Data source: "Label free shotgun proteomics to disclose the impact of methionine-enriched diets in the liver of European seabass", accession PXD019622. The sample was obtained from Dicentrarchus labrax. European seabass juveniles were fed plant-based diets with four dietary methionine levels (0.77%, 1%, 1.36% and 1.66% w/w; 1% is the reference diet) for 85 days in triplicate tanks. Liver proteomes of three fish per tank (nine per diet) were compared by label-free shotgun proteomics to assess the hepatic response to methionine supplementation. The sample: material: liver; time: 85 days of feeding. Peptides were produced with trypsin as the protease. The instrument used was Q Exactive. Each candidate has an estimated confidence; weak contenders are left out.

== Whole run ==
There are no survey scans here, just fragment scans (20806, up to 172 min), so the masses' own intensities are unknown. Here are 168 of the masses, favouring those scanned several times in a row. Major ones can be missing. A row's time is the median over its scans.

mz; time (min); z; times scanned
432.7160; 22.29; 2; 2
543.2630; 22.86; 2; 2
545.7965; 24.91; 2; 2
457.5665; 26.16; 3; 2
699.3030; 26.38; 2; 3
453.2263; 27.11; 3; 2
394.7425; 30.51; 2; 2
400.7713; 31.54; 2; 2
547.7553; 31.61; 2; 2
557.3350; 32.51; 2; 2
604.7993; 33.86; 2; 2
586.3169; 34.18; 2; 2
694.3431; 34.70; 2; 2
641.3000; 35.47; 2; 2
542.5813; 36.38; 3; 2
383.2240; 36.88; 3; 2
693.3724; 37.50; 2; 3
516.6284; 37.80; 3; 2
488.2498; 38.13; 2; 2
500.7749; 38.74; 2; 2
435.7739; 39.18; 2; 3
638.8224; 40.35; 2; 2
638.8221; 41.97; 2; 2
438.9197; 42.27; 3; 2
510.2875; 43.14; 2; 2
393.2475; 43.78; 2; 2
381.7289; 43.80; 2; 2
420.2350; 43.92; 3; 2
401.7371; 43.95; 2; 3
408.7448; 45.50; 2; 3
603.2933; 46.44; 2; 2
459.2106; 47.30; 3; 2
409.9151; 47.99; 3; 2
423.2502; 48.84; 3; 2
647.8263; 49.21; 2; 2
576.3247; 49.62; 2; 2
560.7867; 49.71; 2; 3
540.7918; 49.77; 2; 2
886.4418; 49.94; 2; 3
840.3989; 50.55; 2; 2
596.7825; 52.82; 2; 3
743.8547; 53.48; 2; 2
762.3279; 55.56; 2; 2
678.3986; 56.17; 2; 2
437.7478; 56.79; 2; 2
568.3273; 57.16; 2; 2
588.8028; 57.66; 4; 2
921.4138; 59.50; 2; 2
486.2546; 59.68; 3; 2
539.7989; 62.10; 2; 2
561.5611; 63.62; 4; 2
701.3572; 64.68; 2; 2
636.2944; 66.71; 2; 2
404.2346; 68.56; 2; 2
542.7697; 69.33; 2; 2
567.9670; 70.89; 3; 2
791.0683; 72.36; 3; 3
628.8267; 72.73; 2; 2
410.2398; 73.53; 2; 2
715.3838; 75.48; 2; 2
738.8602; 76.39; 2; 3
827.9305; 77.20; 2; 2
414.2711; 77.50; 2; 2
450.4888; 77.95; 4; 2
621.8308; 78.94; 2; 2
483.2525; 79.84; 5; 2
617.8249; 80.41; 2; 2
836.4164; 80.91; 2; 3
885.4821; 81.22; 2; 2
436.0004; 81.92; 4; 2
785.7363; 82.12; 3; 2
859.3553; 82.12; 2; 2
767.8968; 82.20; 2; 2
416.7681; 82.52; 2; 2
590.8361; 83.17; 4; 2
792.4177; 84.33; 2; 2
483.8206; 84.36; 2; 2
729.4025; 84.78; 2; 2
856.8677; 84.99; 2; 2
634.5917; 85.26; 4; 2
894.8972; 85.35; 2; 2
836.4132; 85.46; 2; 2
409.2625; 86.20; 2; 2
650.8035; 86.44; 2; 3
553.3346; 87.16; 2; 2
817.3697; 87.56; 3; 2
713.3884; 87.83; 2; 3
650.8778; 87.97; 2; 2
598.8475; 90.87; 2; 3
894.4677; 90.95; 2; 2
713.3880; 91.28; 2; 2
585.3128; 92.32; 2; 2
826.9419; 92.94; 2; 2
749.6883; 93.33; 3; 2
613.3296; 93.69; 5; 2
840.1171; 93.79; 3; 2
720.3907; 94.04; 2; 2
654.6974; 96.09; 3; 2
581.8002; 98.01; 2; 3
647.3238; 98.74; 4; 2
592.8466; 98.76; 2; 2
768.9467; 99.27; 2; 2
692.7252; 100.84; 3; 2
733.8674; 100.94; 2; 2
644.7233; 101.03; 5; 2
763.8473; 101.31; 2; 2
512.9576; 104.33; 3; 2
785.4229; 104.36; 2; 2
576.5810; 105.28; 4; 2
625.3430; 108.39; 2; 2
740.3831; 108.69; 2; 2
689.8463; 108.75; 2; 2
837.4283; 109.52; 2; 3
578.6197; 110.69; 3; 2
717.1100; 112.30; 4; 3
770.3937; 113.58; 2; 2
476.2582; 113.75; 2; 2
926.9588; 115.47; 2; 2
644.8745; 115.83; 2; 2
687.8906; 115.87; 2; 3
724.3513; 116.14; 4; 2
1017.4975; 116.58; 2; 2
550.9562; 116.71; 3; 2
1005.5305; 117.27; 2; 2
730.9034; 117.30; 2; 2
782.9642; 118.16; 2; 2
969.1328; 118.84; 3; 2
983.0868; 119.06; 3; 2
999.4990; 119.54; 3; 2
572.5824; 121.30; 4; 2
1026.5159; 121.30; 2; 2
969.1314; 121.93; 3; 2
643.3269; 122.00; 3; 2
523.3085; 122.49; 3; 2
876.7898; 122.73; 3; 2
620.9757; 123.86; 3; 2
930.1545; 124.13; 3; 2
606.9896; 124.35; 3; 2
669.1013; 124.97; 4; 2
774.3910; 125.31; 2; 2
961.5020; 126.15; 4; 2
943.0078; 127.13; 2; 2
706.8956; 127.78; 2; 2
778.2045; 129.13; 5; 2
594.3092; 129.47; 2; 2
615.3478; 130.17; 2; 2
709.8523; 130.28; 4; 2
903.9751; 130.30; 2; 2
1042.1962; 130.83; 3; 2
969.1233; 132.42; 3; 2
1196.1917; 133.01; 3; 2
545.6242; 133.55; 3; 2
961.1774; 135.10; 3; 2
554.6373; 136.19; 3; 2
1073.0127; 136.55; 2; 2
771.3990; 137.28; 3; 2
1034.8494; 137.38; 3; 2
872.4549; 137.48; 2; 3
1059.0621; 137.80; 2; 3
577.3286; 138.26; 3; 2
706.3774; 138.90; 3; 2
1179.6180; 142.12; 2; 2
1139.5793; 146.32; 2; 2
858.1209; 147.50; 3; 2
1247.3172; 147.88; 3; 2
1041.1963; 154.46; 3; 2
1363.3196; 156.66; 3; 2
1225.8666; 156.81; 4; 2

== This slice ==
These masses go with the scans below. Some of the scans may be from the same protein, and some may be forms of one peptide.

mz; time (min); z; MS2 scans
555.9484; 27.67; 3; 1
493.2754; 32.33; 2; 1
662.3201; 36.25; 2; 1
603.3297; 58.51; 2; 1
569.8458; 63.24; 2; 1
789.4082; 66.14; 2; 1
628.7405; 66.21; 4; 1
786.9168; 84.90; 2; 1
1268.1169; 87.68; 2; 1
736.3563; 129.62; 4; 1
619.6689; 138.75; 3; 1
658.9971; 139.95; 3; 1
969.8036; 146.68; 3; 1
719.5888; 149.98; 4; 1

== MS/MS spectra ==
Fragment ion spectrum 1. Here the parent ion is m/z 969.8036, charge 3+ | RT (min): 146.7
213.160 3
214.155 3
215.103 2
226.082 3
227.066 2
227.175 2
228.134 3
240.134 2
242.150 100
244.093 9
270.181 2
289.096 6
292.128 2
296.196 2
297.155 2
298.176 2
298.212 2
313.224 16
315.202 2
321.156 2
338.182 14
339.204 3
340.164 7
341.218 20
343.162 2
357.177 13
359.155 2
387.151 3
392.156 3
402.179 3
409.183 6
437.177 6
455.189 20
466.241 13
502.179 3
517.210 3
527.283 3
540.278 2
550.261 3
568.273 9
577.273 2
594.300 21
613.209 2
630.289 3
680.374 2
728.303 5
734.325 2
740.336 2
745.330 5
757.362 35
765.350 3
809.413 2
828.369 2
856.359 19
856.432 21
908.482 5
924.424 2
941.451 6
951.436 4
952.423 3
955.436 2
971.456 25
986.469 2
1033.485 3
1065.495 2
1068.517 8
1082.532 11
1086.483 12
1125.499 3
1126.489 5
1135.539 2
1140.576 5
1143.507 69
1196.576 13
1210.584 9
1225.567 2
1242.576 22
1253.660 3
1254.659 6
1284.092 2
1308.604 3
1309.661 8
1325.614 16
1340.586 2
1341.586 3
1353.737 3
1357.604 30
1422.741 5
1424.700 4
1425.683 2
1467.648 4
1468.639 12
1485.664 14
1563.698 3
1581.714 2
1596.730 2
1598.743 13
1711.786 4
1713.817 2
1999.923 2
What each peak is: {"y2": 338.182, "y3": 466.241, "y4": 594.300, "y5": 757.362, "y6": 856.432, "y7": 971.456, "y8": 1086.483, "y9": 1143.507, "y10": 1242.576, "y11": 1357.604, "y12": 1485.664, "y13": 1598.743, "y16": 1999.923, "y22^2": 1284.092, "b3": 242.150, "b4": 341.218, "b8": 680.374, "b10": 908.482, "b11": 1068.517, "b12": 1196.576, "b13": 1309.661, "b14": 1422.741, "y2-17": 321.156, "y4-17": 577.273, "y5-17": 740.336, "y9-18": 1125.499, "y9-17": 1126.489, "y11-17": 1340.586, "y12-18": 1467.648, "y12-17": 1468.639, "y12-18^2": 734.325, "y13-17": 1581.714, "a3": 214.155, "a4": 313.224, "internal DV": 215.103, "internal IL": 227.175, "internal QD": 244.093, "internal AVV": 270.181, "internal C[Carbamidomethyl]Q": 289.096, "internal YQ": 292.128, "internal VVP": 296.196, "internal PGGQ": 340.164, "internal QDV": 343.162, "internal QDL": 357.177, "internal DVGD": 387.151, "internal LC[Carbamidomethyl]Q": 402.179, "internal PGGQD": 455.189, "internal QDLC[Carbamidomethyl]": 517.210, "internal PGGQDL": 568.273, "y11-17 iso1": 1341.586}
Suggested sequence: AAVVPGGQDLC[Carbamidomethyl]QILQDVGDDVYQQYR, 0.99

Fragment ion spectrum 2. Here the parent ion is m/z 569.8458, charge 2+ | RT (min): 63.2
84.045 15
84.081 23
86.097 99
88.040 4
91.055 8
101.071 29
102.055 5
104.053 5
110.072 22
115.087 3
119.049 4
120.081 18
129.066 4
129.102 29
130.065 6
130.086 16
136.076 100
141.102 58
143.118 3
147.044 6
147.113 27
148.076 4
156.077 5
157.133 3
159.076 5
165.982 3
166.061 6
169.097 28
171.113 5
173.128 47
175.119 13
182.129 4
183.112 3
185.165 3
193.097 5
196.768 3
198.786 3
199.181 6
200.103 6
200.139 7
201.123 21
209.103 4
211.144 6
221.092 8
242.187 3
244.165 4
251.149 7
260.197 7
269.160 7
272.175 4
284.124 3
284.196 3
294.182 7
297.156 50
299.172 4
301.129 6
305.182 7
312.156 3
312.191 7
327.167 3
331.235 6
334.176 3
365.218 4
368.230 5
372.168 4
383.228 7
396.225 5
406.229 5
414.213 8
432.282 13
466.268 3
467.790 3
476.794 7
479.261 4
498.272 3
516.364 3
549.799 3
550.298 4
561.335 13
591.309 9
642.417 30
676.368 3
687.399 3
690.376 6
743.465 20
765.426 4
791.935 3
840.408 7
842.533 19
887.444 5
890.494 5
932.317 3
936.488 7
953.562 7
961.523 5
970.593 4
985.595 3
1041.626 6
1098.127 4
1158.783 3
What each peak is: none made
Suggested sequence: unidentified

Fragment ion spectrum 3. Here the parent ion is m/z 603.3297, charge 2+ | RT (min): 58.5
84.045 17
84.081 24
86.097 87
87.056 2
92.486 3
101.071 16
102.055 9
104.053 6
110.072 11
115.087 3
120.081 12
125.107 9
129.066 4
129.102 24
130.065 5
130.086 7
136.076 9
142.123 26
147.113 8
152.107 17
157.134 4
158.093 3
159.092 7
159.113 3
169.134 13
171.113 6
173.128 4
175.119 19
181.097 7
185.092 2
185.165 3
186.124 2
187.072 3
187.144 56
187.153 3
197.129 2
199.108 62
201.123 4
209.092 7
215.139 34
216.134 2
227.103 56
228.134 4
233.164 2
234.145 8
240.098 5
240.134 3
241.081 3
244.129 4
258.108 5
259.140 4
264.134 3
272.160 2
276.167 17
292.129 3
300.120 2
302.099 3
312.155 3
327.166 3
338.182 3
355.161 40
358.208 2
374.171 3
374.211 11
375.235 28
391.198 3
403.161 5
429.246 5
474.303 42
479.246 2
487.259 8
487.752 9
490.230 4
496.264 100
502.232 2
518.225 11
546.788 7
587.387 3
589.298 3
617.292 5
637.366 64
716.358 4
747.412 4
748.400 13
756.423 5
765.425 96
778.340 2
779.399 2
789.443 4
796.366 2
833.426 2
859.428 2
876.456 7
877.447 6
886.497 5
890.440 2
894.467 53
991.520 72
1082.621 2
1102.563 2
What each peak is: {"y1": 175.119, "y2": 276.167, "y3": 375.235, "y4": 474.303, "y5": 637.366, "y6": 765.425, "y7": 894.467, "y8": 991.520, "y8^2": 496.264, "y9^2": 546.788, "b2": 215.139, "y1-17": 158.093, "y2-17": 259.140, "y3-17": 358.208, "y6-18": 747.412, "y6-17": 748.400, "y6-18^2": 374.211, "y7-18": 876.456, "y7-17": 877.447, "y8-18^2": 487.259, "y8-17^2": 487.752, "b2-18": 197.129, "a2": 187.144, "internal TP-28": 171.113, "internal VT-28": 173.128, "internal TP-18": 181.097, "internal TP": 199.108, "internal VT": 201.123, "internal PE-18": 209.092, "internal PE": 227.103, "internal EQ-18": 240.098, "internal EQ": 258.108, "internal QY-28": 264.134, "internal QY": 292.129, "internal PEQ": 355.161, "internal QYV": 391.198, "internal PEQY": 518.225, "internal PEQYV": 617.292, "internal PEQYVV": 716.358, "immonium E-18": 84.045, "immonium L/I": 86.097, "immonium Q": 101.071, "immonium E": 102.055, "immonium Y": 136.076}
Suggested sequence: LTPEQYVVTR, 0.99

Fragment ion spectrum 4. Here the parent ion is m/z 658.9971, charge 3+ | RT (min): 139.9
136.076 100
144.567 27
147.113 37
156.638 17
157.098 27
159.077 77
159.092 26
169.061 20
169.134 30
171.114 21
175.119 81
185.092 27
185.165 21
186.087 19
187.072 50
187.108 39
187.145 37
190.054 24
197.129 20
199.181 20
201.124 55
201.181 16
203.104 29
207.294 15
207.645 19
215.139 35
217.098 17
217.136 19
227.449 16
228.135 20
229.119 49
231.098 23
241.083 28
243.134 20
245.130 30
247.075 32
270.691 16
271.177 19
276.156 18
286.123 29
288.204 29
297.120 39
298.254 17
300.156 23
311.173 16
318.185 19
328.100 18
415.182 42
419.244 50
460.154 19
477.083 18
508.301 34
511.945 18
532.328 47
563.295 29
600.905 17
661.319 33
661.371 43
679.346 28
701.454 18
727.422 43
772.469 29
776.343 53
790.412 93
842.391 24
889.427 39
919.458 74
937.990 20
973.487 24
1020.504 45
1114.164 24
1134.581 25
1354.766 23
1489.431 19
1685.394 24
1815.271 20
What each peak is: {"y1": 175.119, "y2": 288.204, "y3": 419.244, "y4": 532.328, "y5": 661.371, "y6": 790.412, "y7": 919.458, "y8": 1020.504, "b2": 187.072, "b3": 300.156, "b4": 415.182, "b8": 842.391, "y2-17": 271.177, "b2-18": 169.061, "a2": 159.077}
Suggested sequence: DALDLEGQLTEEEIMIR, 0.99

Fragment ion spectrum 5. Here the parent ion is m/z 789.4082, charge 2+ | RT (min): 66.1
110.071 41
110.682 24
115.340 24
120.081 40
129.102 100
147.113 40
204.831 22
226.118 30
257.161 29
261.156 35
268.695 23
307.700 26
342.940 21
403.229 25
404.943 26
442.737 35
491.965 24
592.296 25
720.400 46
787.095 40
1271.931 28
What each peak is: {"y1": 147.113, "y2": 261.156, "y4": 403.229, "y7": 720.400, "b2": 257.161, "y1-18": 129.102, "immonium F": 120.081}
Suggested sequence: KQQQDVMGFLAANK, 0.90

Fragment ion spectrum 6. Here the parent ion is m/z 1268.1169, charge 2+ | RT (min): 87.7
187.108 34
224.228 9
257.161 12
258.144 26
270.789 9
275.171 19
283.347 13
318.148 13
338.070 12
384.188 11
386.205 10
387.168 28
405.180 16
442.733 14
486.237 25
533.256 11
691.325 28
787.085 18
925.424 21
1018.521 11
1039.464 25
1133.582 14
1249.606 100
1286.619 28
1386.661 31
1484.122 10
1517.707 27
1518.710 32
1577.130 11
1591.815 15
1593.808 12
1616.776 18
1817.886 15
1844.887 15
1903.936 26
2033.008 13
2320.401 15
What each peak is: {"y2": 275.171, "y4": 533.256, "y6": 691.325, "y8": 925.424, "y9": 1039.464, "y11": 1249.606, "y12": 1386.661, "y13": 1517.707, "y14": 1616.776, "y17": 1903.936, "b2": 187.108, "b3": 318.148, "b4": 405.180, "b10": 1018.521, "b12": 1286.619, "b17": 1844.887, "y2-18": 257.161, "y2-17": 258.144, "y3-18": 386.205, "b4-18": 387.168, "b5-18": 486.237, "y13 iso1": 1518.710}
Suggested sequence: SVMSVQSSLVMHPINAYGTEEQK, 0.99

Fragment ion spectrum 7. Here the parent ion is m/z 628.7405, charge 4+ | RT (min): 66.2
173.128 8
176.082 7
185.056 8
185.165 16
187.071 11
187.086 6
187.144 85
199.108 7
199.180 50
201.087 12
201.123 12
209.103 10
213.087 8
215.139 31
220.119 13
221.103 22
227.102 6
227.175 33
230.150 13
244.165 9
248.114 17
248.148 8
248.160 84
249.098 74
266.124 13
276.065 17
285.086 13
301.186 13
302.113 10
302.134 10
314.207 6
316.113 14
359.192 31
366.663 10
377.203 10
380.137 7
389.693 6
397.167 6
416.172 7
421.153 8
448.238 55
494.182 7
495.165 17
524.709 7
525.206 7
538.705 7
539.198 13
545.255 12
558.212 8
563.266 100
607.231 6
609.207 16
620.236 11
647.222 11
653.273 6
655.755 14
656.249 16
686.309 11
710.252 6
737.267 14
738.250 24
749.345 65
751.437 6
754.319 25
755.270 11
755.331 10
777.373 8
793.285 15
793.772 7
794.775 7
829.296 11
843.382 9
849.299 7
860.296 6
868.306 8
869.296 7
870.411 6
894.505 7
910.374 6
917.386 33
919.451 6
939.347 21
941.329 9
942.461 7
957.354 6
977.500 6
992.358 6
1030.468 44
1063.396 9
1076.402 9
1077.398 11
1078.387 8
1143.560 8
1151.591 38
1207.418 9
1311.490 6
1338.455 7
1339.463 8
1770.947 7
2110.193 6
What each peak is: {"y2": 248.160, "y3": 377.203, "y4": 448.238, "y5": 563.266, "y6": 749.345, "b2": 266.124, "b3": 397.167, "b6": 755.270, "b8": 957.354, "y2-18": 230.150, "y3-18": 359.192, "y5-18": 545.255, "y6-17^2": 366.663, "y16-17^2": 992.358, "b2-18": 248.114, "b2-17": 249.098, "b3-17": 380.137, "b4-18": 494.182, "b4-17": 495.165, "b5-17": 609.207, "b6-18": 737.267, "b6-17": 738.250, "b7-18": 868.306, "b7-17": 869.296, "b8-18": 939.347, "b9-18": 1076.402, "b9-18^2": 538.705, "b9-17^2": 539.198, "b10-18^2": 620.236, "b11-17": 1311.490, "b11-18^2": 655.755, "b11-17^2": 656.249, "b13-18^2": 793.285, "b13-17^2": 793.772, "internal DA": 187.071, "internal AE": 201.087, "internal AH": 209.103, "internal C[Carbamidomethyl]D": 276.065, "internal WD": 302.113, "internal AET": 302.134, "internal DAE": 316.113, "b9-18 iso1": 1077.398}
Suggested sequence: QHMDNEMAHYAC[Carbamidomethyl]DC[Carbamidomethyl]WDAETK, 0.90

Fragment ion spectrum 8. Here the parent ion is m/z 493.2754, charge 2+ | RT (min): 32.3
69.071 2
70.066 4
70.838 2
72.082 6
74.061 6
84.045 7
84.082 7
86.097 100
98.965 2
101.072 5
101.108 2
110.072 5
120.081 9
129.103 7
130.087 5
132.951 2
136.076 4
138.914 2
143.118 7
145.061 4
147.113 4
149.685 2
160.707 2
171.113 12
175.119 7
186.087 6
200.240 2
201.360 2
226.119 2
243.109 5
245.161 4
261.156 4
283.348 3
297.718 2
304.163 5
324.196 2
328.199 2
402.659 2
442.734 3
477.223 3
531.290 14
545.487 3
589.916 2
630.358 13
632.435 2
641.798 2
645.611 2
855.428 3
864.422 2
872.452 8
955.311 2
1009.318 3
What each peak is: {"y1": 175.119, "y2": 304.163, "y4": 531.290, "y5": 630.358, "y8": 872.452, "b2": 171.113, "y8-17": 855.428, "a2": 143.118, "internal GQ": 186.087, "internal GGQ": 243.109, "immonium V": 72.082, "immonium E-18": 84.045, "immonium L/I": 86.097, "immonium Q": 101.072}
Suggested sequence: IGGQVNLER, 0.99

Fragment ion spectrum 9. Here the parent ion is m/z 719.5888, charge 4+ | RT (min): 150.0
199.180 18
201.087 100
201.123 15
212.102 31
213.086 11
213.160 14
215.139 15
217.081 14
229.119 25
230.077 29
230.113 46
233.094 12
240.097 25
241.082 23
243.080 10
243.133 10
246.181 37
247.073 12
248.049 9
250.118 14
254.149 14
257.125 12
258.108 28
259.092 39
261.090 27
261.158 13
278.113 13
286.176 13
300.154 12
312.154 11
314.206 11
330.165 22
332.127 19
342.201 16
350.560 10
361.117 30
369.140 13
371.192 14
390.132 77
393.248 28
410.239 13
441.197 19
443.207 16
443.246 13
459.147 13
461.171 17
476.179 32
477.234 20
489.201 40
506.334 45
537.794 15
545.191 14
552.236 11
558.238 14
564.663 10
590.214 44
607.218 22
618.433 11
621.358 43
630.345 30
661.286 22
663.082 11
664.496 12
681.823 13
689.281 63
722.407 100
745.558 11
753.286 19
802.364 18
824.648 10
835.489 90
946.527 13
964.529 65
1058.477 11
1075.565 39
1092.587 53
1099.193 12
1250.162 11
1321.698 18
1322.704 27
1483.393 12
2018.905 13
What each peak is: {"y2": 246.181, "y3": 393.248, "y4": 506.334, "y5": 621.358, "y6": 722.407, "y7": 835.489, "y8": 964.529, "y9": 1092.587, "y11": 1321.698, "b2": 201.087, "b3": 332.127, "b4": 461.171, "b5": 590.214, "b6": 689.281, "b7": 802.364, "y8-18": 946.527, "y9-17": 1075.565, "y9-18^2": 537.794, "a6": 661.286, "internal EV-28": 201.123, "internal TQ-18": 212.102, "internal VI": 213.160, "internal IT": 215.139, "internal TD": 217.081, "internal EV": 229.119, "internal DN": 230.077, "internal TQ": 230.113, "internal EM-28": 233.094, "internal QE-18": 240.097, "internal EE-18": 241.082, "internal EM-18": 243.080, "internal EL": 243.133, "internal MD": 247.073, "internal NY-28": 250.118, "internal QQ": 257.125, "internal QE": 258.108, "internal EE": 259.092, "internal EM": 261.090, "internal LF": 261.158, "internal NY": 278.113, "internal LTD-18": 312.154, "internal VIT": 314.206, "internal LTD": 330.165, "internal EVI": 342.201, "internal MDN": 361.117, "internal QEL": 371.192, "internal EME": 390.132, "internal EVIT": 443.246, "internal TQMD": 476.179, "internal TDLF": 477.234, "internal MEEV": 489.201, "y11 iso1": 1322.704}
Suggested sequence: AEMEEVITQMDNYTQQELTDLFVK, 0.99

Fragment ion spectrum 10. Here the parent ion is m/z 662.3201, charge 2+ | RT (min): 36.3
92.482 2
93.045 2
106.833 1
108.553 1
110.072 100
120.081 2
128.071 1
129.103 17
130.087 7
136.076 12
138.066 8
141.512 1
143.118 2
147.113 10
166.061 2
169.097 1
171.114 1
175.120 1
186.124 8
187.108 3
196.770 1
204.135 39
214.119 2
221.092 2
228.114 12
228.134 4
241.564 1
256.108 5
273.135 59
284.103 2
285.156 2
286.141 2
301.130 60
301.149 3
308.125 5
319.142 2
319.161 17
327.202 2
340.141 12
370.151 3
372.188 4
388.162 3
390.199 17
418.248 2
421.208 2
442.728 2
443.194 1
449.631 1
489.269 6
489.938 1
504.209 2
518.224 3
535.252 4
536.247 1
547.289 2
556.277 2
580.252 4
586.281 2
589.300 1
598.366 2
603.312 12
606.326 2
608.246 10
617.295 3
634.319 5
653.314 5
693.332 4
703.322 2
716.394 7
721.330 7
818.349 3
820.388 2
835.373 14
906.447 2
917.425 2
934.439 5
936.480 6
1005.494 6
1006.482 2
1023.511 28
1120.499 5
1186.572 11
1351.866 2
What each peak is: {"y1": 147.113, "y2": 204.135, "y3": 319.161, "y4": 390.199, "y5": 489.269, "y6": 603.312, "y7": 716.394, "y9": 936.480, "y10": 1023.511, "y11": 1186.572, "b2": 301.130, "b3": 388.162, "b5": 608.246, "b6": 721.330, "b7": 835.373, "b8": 934.439, "b10": 1120.499, "y1-18": 129.103, "y1-17": 130.087, "y2-18": 186.124, "y2-17": 187.108, "y3-18": 301.149, "y4-18": 372.188, "y6-17": 586.281, "y10-17": 1006.482, "b3-18": 370.151, "b6-18": 703.322, "b7-17": 818.349, "a2": 273.135, "a5": 580.252, "a6": 693.332, "a8": 906.447, "prec-18^2": 653.314, "internal VA-28": 143.118, "internal VA": 171.114, "internal NV": 214.119, "internal GY": 221.092, "internal LN": 228.134, "internal NVA": 285.156, "internal VAD": 286.141, "internal YSG": 308.125, "internal LNV": 327.202, "internal SGYL": 421.208, "immonium H": 110.072, "immonium Y": 136.076}
Suggested sequence: HYSGYLNVADGK, 0.99

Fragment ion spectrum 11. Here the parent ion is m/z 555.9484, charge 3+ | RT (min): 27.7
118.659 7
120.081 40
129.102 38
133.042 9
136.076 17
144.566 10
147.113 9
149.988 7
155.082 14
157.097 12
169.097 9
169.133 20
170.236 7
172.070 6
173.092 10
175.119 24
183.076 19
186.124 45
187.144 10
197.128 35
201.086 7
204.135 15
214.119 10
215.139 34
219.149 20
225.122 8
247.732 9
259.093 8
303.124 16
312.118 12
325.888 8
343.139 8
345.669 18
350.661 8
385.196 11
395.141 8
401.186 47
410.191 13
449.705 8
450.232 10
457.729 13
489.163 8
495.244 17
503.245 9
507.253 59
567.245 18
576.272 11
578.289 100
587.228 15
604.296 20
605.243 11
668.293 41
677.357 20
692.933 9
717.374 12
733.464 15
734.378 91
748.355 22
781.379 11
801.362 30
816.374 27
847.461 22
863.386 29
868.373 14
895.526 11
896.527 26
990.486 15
What each peak is: {"y1": 175.119, "y4": 450.232, "y5": 507.253, "y6": 578.289, "y7": 677.357, "y8": 734.378, "y9": 847.461, "b6": 605.243, "b6^2": 303.124, "b8^2": 410.191, "b10^2": 495.244, "b6-18": 587.228, "b7-18^2": 350.661, "b8-18": 801.362, "b8-18^2": 401.186, "b9-18^2": 457.729}
Suggested sequence: HADHGSLTLGVAGTSSR, 0.99

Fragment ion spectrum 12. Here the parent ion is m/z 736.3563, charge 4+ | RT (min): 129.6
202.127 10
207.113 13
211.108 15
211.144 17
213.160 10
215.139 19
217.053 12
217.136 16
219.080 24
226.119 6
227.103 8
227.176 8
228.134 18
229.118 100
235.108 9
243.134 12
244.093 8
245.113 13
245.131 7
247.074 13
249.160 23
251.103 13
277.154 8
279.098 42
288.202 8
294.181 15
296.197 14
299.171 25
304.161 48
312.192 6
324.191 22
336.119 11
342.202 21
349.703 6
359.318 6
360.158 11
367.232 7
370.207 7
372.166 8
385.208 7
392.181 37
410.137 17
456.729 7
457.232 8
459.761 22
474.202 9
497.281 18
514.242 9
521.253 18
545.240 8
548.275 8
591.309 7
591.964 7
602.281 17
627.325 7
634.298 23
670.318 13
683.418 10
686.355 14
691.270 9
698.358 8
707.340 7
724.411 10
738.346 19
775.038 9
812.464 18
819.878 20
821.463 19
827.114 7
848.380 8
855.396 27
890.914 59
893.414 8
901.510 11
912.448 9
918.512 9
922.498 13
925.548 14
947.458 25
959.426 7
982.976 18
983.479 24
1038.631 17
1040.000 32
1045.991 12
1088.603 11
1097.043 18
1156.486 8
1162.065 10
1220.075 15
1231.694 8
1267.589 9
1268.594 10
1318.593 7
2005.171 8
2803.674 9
What each peak is: {"y2": 304.161, "y5": 686.355, "y7": 912.448, "y7^2": 456.729, "y8^2": 521.253, "y10": 1267.589, "y10^2": 634.298, "y12^2": 738.346, "y13^2": 819.878, "y14^2": 855.396, "y15^2": 890.914, "y16^2": 947.458, "y17^2": 982.976, "y18^2": 1040.000, "y20^2": 1162.065, "y20^3": 775.038, "b2": 229.118, "b3": 342.202, "b2-18": 211.108, "b3-18": 324.191, "b5-18": 602.281, "internal LNA": 299.171, "internal DML": 360.158, "internal NALA": 370.207, "internal AYH": 372.166, "internal IYD": 392.181, "internal YDM": 410.137, "internal DMLN": 474.202, "y7^2 iso1": 457.232, "y17^2 iso1": 983.479, "y10 iso1": 1268.594}
Suggested sequence: EVIYDMLNALAAYHAPEEPERPEER, 0.99

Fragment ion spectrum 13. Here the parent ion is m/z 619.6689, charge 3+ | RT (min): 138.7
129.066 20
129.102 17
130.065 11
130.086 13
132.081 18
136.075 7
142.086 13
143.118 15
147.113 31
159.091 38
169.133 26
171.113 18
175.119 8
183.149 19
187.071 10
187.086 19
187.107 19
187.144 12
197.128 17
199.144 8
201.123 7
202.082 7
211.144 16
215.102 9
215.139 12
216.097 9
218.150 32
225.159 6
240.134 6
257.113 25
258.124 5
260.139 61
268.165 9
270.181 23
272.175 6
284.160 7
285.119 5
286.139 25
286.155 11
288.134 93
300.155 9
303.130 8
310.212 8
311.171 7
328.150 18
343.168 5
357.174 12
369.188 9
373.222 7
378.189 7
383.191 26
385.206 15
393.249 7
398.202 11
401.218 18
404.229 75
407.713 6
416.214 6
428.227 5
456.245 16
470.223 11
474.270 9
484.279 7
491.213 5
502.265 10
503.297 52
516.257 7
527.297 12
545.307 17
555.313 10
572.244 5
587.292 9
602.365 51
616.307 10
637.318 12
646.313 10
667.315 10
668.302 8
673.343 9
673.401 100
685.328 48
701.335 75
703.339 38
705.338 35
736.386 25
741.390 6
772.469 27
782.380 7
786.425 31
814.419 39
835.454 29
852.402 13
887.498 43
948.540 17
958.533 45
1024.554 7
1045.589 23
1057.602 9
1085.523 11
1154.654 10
What each peak is: {"y1": 147.113, "y2": 218.150, "y3": 404.229, "y4": 503.297, "y5": 602.365, "y6": 673.401, "y7": 772.469, "y8": 887.498, "y9": 958.533, "y10": 1057.602, "y11": 1154.654, "b2": 288.134, "b3": 401.218, "b4": 502.265, "b5": 616.307, "b6": 703.339, "b10": 1085.523, "y1-18": 129.102, "y1-17": 130.086, "y2-17": 201.123, "b6-18": 685.328, "b7-18": 782.380, "a2": 260.139, "a3": 373.222, "a4": 474.270, "internal VA-28": 143.118, "internal PV-28": 169.133, "internal VA": 171.113, "internal AD": 187.071, "internal DV-28": 187.107, "internal IT-28": 187.144, "internal PV": 197.128, "internal VV": 199.144, "internal NS": 202.082, "internal DV": 215.102, "internal IT": 215.139, "internal TN": 216.097, "internal WA": 258.124, "internal PVA": 268.165, "internal VAV": 270.181, "internal SPV": 284.160, "internal TNS-18": 285.119, "internal VAD": 286.139, "internal VW": 286.155, "internal TNS": 303.130, "internal ADVA": 357.174, "internal PVAD": 383.191, "internal VADV": 385.206, "internal NSPV": 398.202, "internal ITNS": 416.214, "immonium W": 159.091}
Suggested sequence: TWITNSPVADVAVVWAK, 0.99
Likely co-fragmented peptide: RPDFANLPLVVEDFVK (3+), giving b3 369.188, y3 393.249, b4 516.257, b5 587.292, y5 637.318, b6 701.335, y6 736.386, b7 814.419, y7 835.454, y8 948.540, b9 1024.554, y9 1045.589

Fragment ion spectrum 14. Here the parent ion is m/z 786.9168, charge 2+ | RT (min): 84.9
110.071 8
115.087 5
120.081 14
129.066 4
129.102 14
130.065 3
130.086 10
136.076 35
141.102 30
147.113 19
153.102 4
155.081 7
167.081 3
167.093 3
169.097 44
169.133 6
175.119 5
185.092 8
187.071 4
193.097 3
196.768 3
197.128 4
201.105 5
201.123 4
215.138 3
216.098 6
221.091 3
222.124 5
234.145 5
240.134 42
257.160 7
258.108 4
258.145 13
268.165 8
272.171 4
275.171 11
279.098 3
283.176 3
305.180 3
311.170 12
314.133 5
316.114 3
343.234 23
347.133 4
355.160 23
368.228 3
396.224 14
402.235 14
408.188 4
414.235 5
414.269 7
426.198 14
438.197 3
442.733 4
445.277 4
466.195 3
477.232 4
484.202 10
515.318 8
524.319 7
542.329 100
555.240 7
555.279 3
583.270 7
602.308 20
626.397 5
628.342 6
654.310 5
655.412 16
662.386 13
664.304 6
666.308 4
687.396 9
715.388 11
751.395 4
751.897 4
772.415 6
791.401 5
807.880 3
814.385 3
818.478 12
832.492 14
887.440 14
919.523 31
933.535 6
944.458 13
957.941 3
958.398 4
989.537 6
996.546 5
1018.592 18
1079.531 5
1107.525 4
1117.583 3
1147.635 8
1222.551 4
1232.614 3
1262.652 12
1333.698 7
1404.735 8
What each peak is: {"y1": 147.113, "y2": 275.171, "y4": 445.277, "y5": 542.329, "y6": 655.412, "y7": 818.478, "y8": 919.523, "y9": 1018.592, "y10": 1147.635, "y11": 1262.652, "y12": 1333.698, "y13": 1404.735, "y14^2": 751.395, "b2": 169.097, "b3": 240.134, "b4": 311.170, "b5": 426.198, "b6": 555.240, "b7": 654.310, "y1-18": 129.102, "y1-17": 130.086, "y2-18": 257.160, "y2-17": 258.145, "b3-18": 222.124, "b5-18": 408.188, "a2": 141.102, "a4": 283.176, "internal PG": 155.081, "internal AD": 187.071, "internal VT": 201.123, "internal AAD": 258.108, "internal LPG": 268.165, "internal ADE": 316.114, "internal PAAD": 355.160, "internal PGLQ": 396.224, "internal PAADE": 484.202, "internal PAADEV": 583.270, "immonium Y": 136.076, "y14^2 iso1": 751.897}
Suggested sequence: APAADEVTYLPGLQK, 0.99

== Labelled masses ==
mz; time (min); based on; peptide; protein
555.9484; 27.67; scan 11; HADHGSLTLGVAGTSSR; huwe1
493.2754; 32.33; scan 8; IGGQVNLER; dhx58
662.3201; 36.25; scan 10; HYSGYLNVADGK; ctsa
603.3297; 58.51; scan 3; LTPEQYVVTR; armc3
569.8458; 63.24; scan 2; not assigned; -
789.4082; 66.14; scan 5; KQQQDVMGFLAANK; SH3 domain-binding glutamic acid-rich-like protein (A0A8C4HU80)
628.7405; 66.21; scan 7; QHMDNEMAHYAC[Carbamidomethyl]DC[Carbamidomethyl]WDAETK; Glycine--tRNA ligase (A0A8C4FCL3)
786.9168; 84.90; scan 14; APAADEVTYLPGLQK; ctsa
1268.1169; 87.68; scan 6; SVMSVQSSLVMHPINAYGTEEQK; Glutaryl-CoA dehydrogenase, mitochondrial (A0A8C4NQ09)
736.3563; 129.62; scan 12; EVIYDMLNALAAYHAPEEPERPEER; huwe1
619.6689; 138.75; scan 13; TWITNSPVADVAVVWAK; Glutaryl-CoA dehydrogenase, mitochondrial (A0A8C4NQ09)
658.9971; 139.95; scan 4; DALDLEGQLTEEEIMIR; a variant or close relative of Glutaryl-CoA dehydrogenase, mitochondrial (A0A8C4NQ09)
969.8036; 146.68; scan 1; AAVVPGGQDLC[Carbamidomethyl]QILQDVGDDVYQQYR; huwe1
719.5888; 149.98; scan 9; AEMEEVITQMDNYTQQELTDLFVK; Glycine--tRNA ligase (A0A8C4FCL3)

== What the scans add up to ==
- Scans 1, 11 and 12: 3 peptides of E3 ubiquitin-protein ligase HUWE1 (huwe1, A0A8C4I1S7). These scans cover residues 2030-2080 and 2604-2620 of its 4576 residues.
- Scans 4, 6 and 13: 3 peptides of Glutaryl-CoA dehydrogenase, mitochondrial (LOC127355965, A0A8C4NQ09) or of its close relatives.
- Scans 7 and 9: 2 peptides of Glycine--tRNA ligase (A0A8C4FCL3). These scans cover residues 251-274 and 445-464 of its 758 residues.
- Scans 10 and 14: 2 peptides of Carboxypeptidase (ctsa, A0A8C4GTB3). These scans cover residues 27-41 and 47-58 of its 480 residues.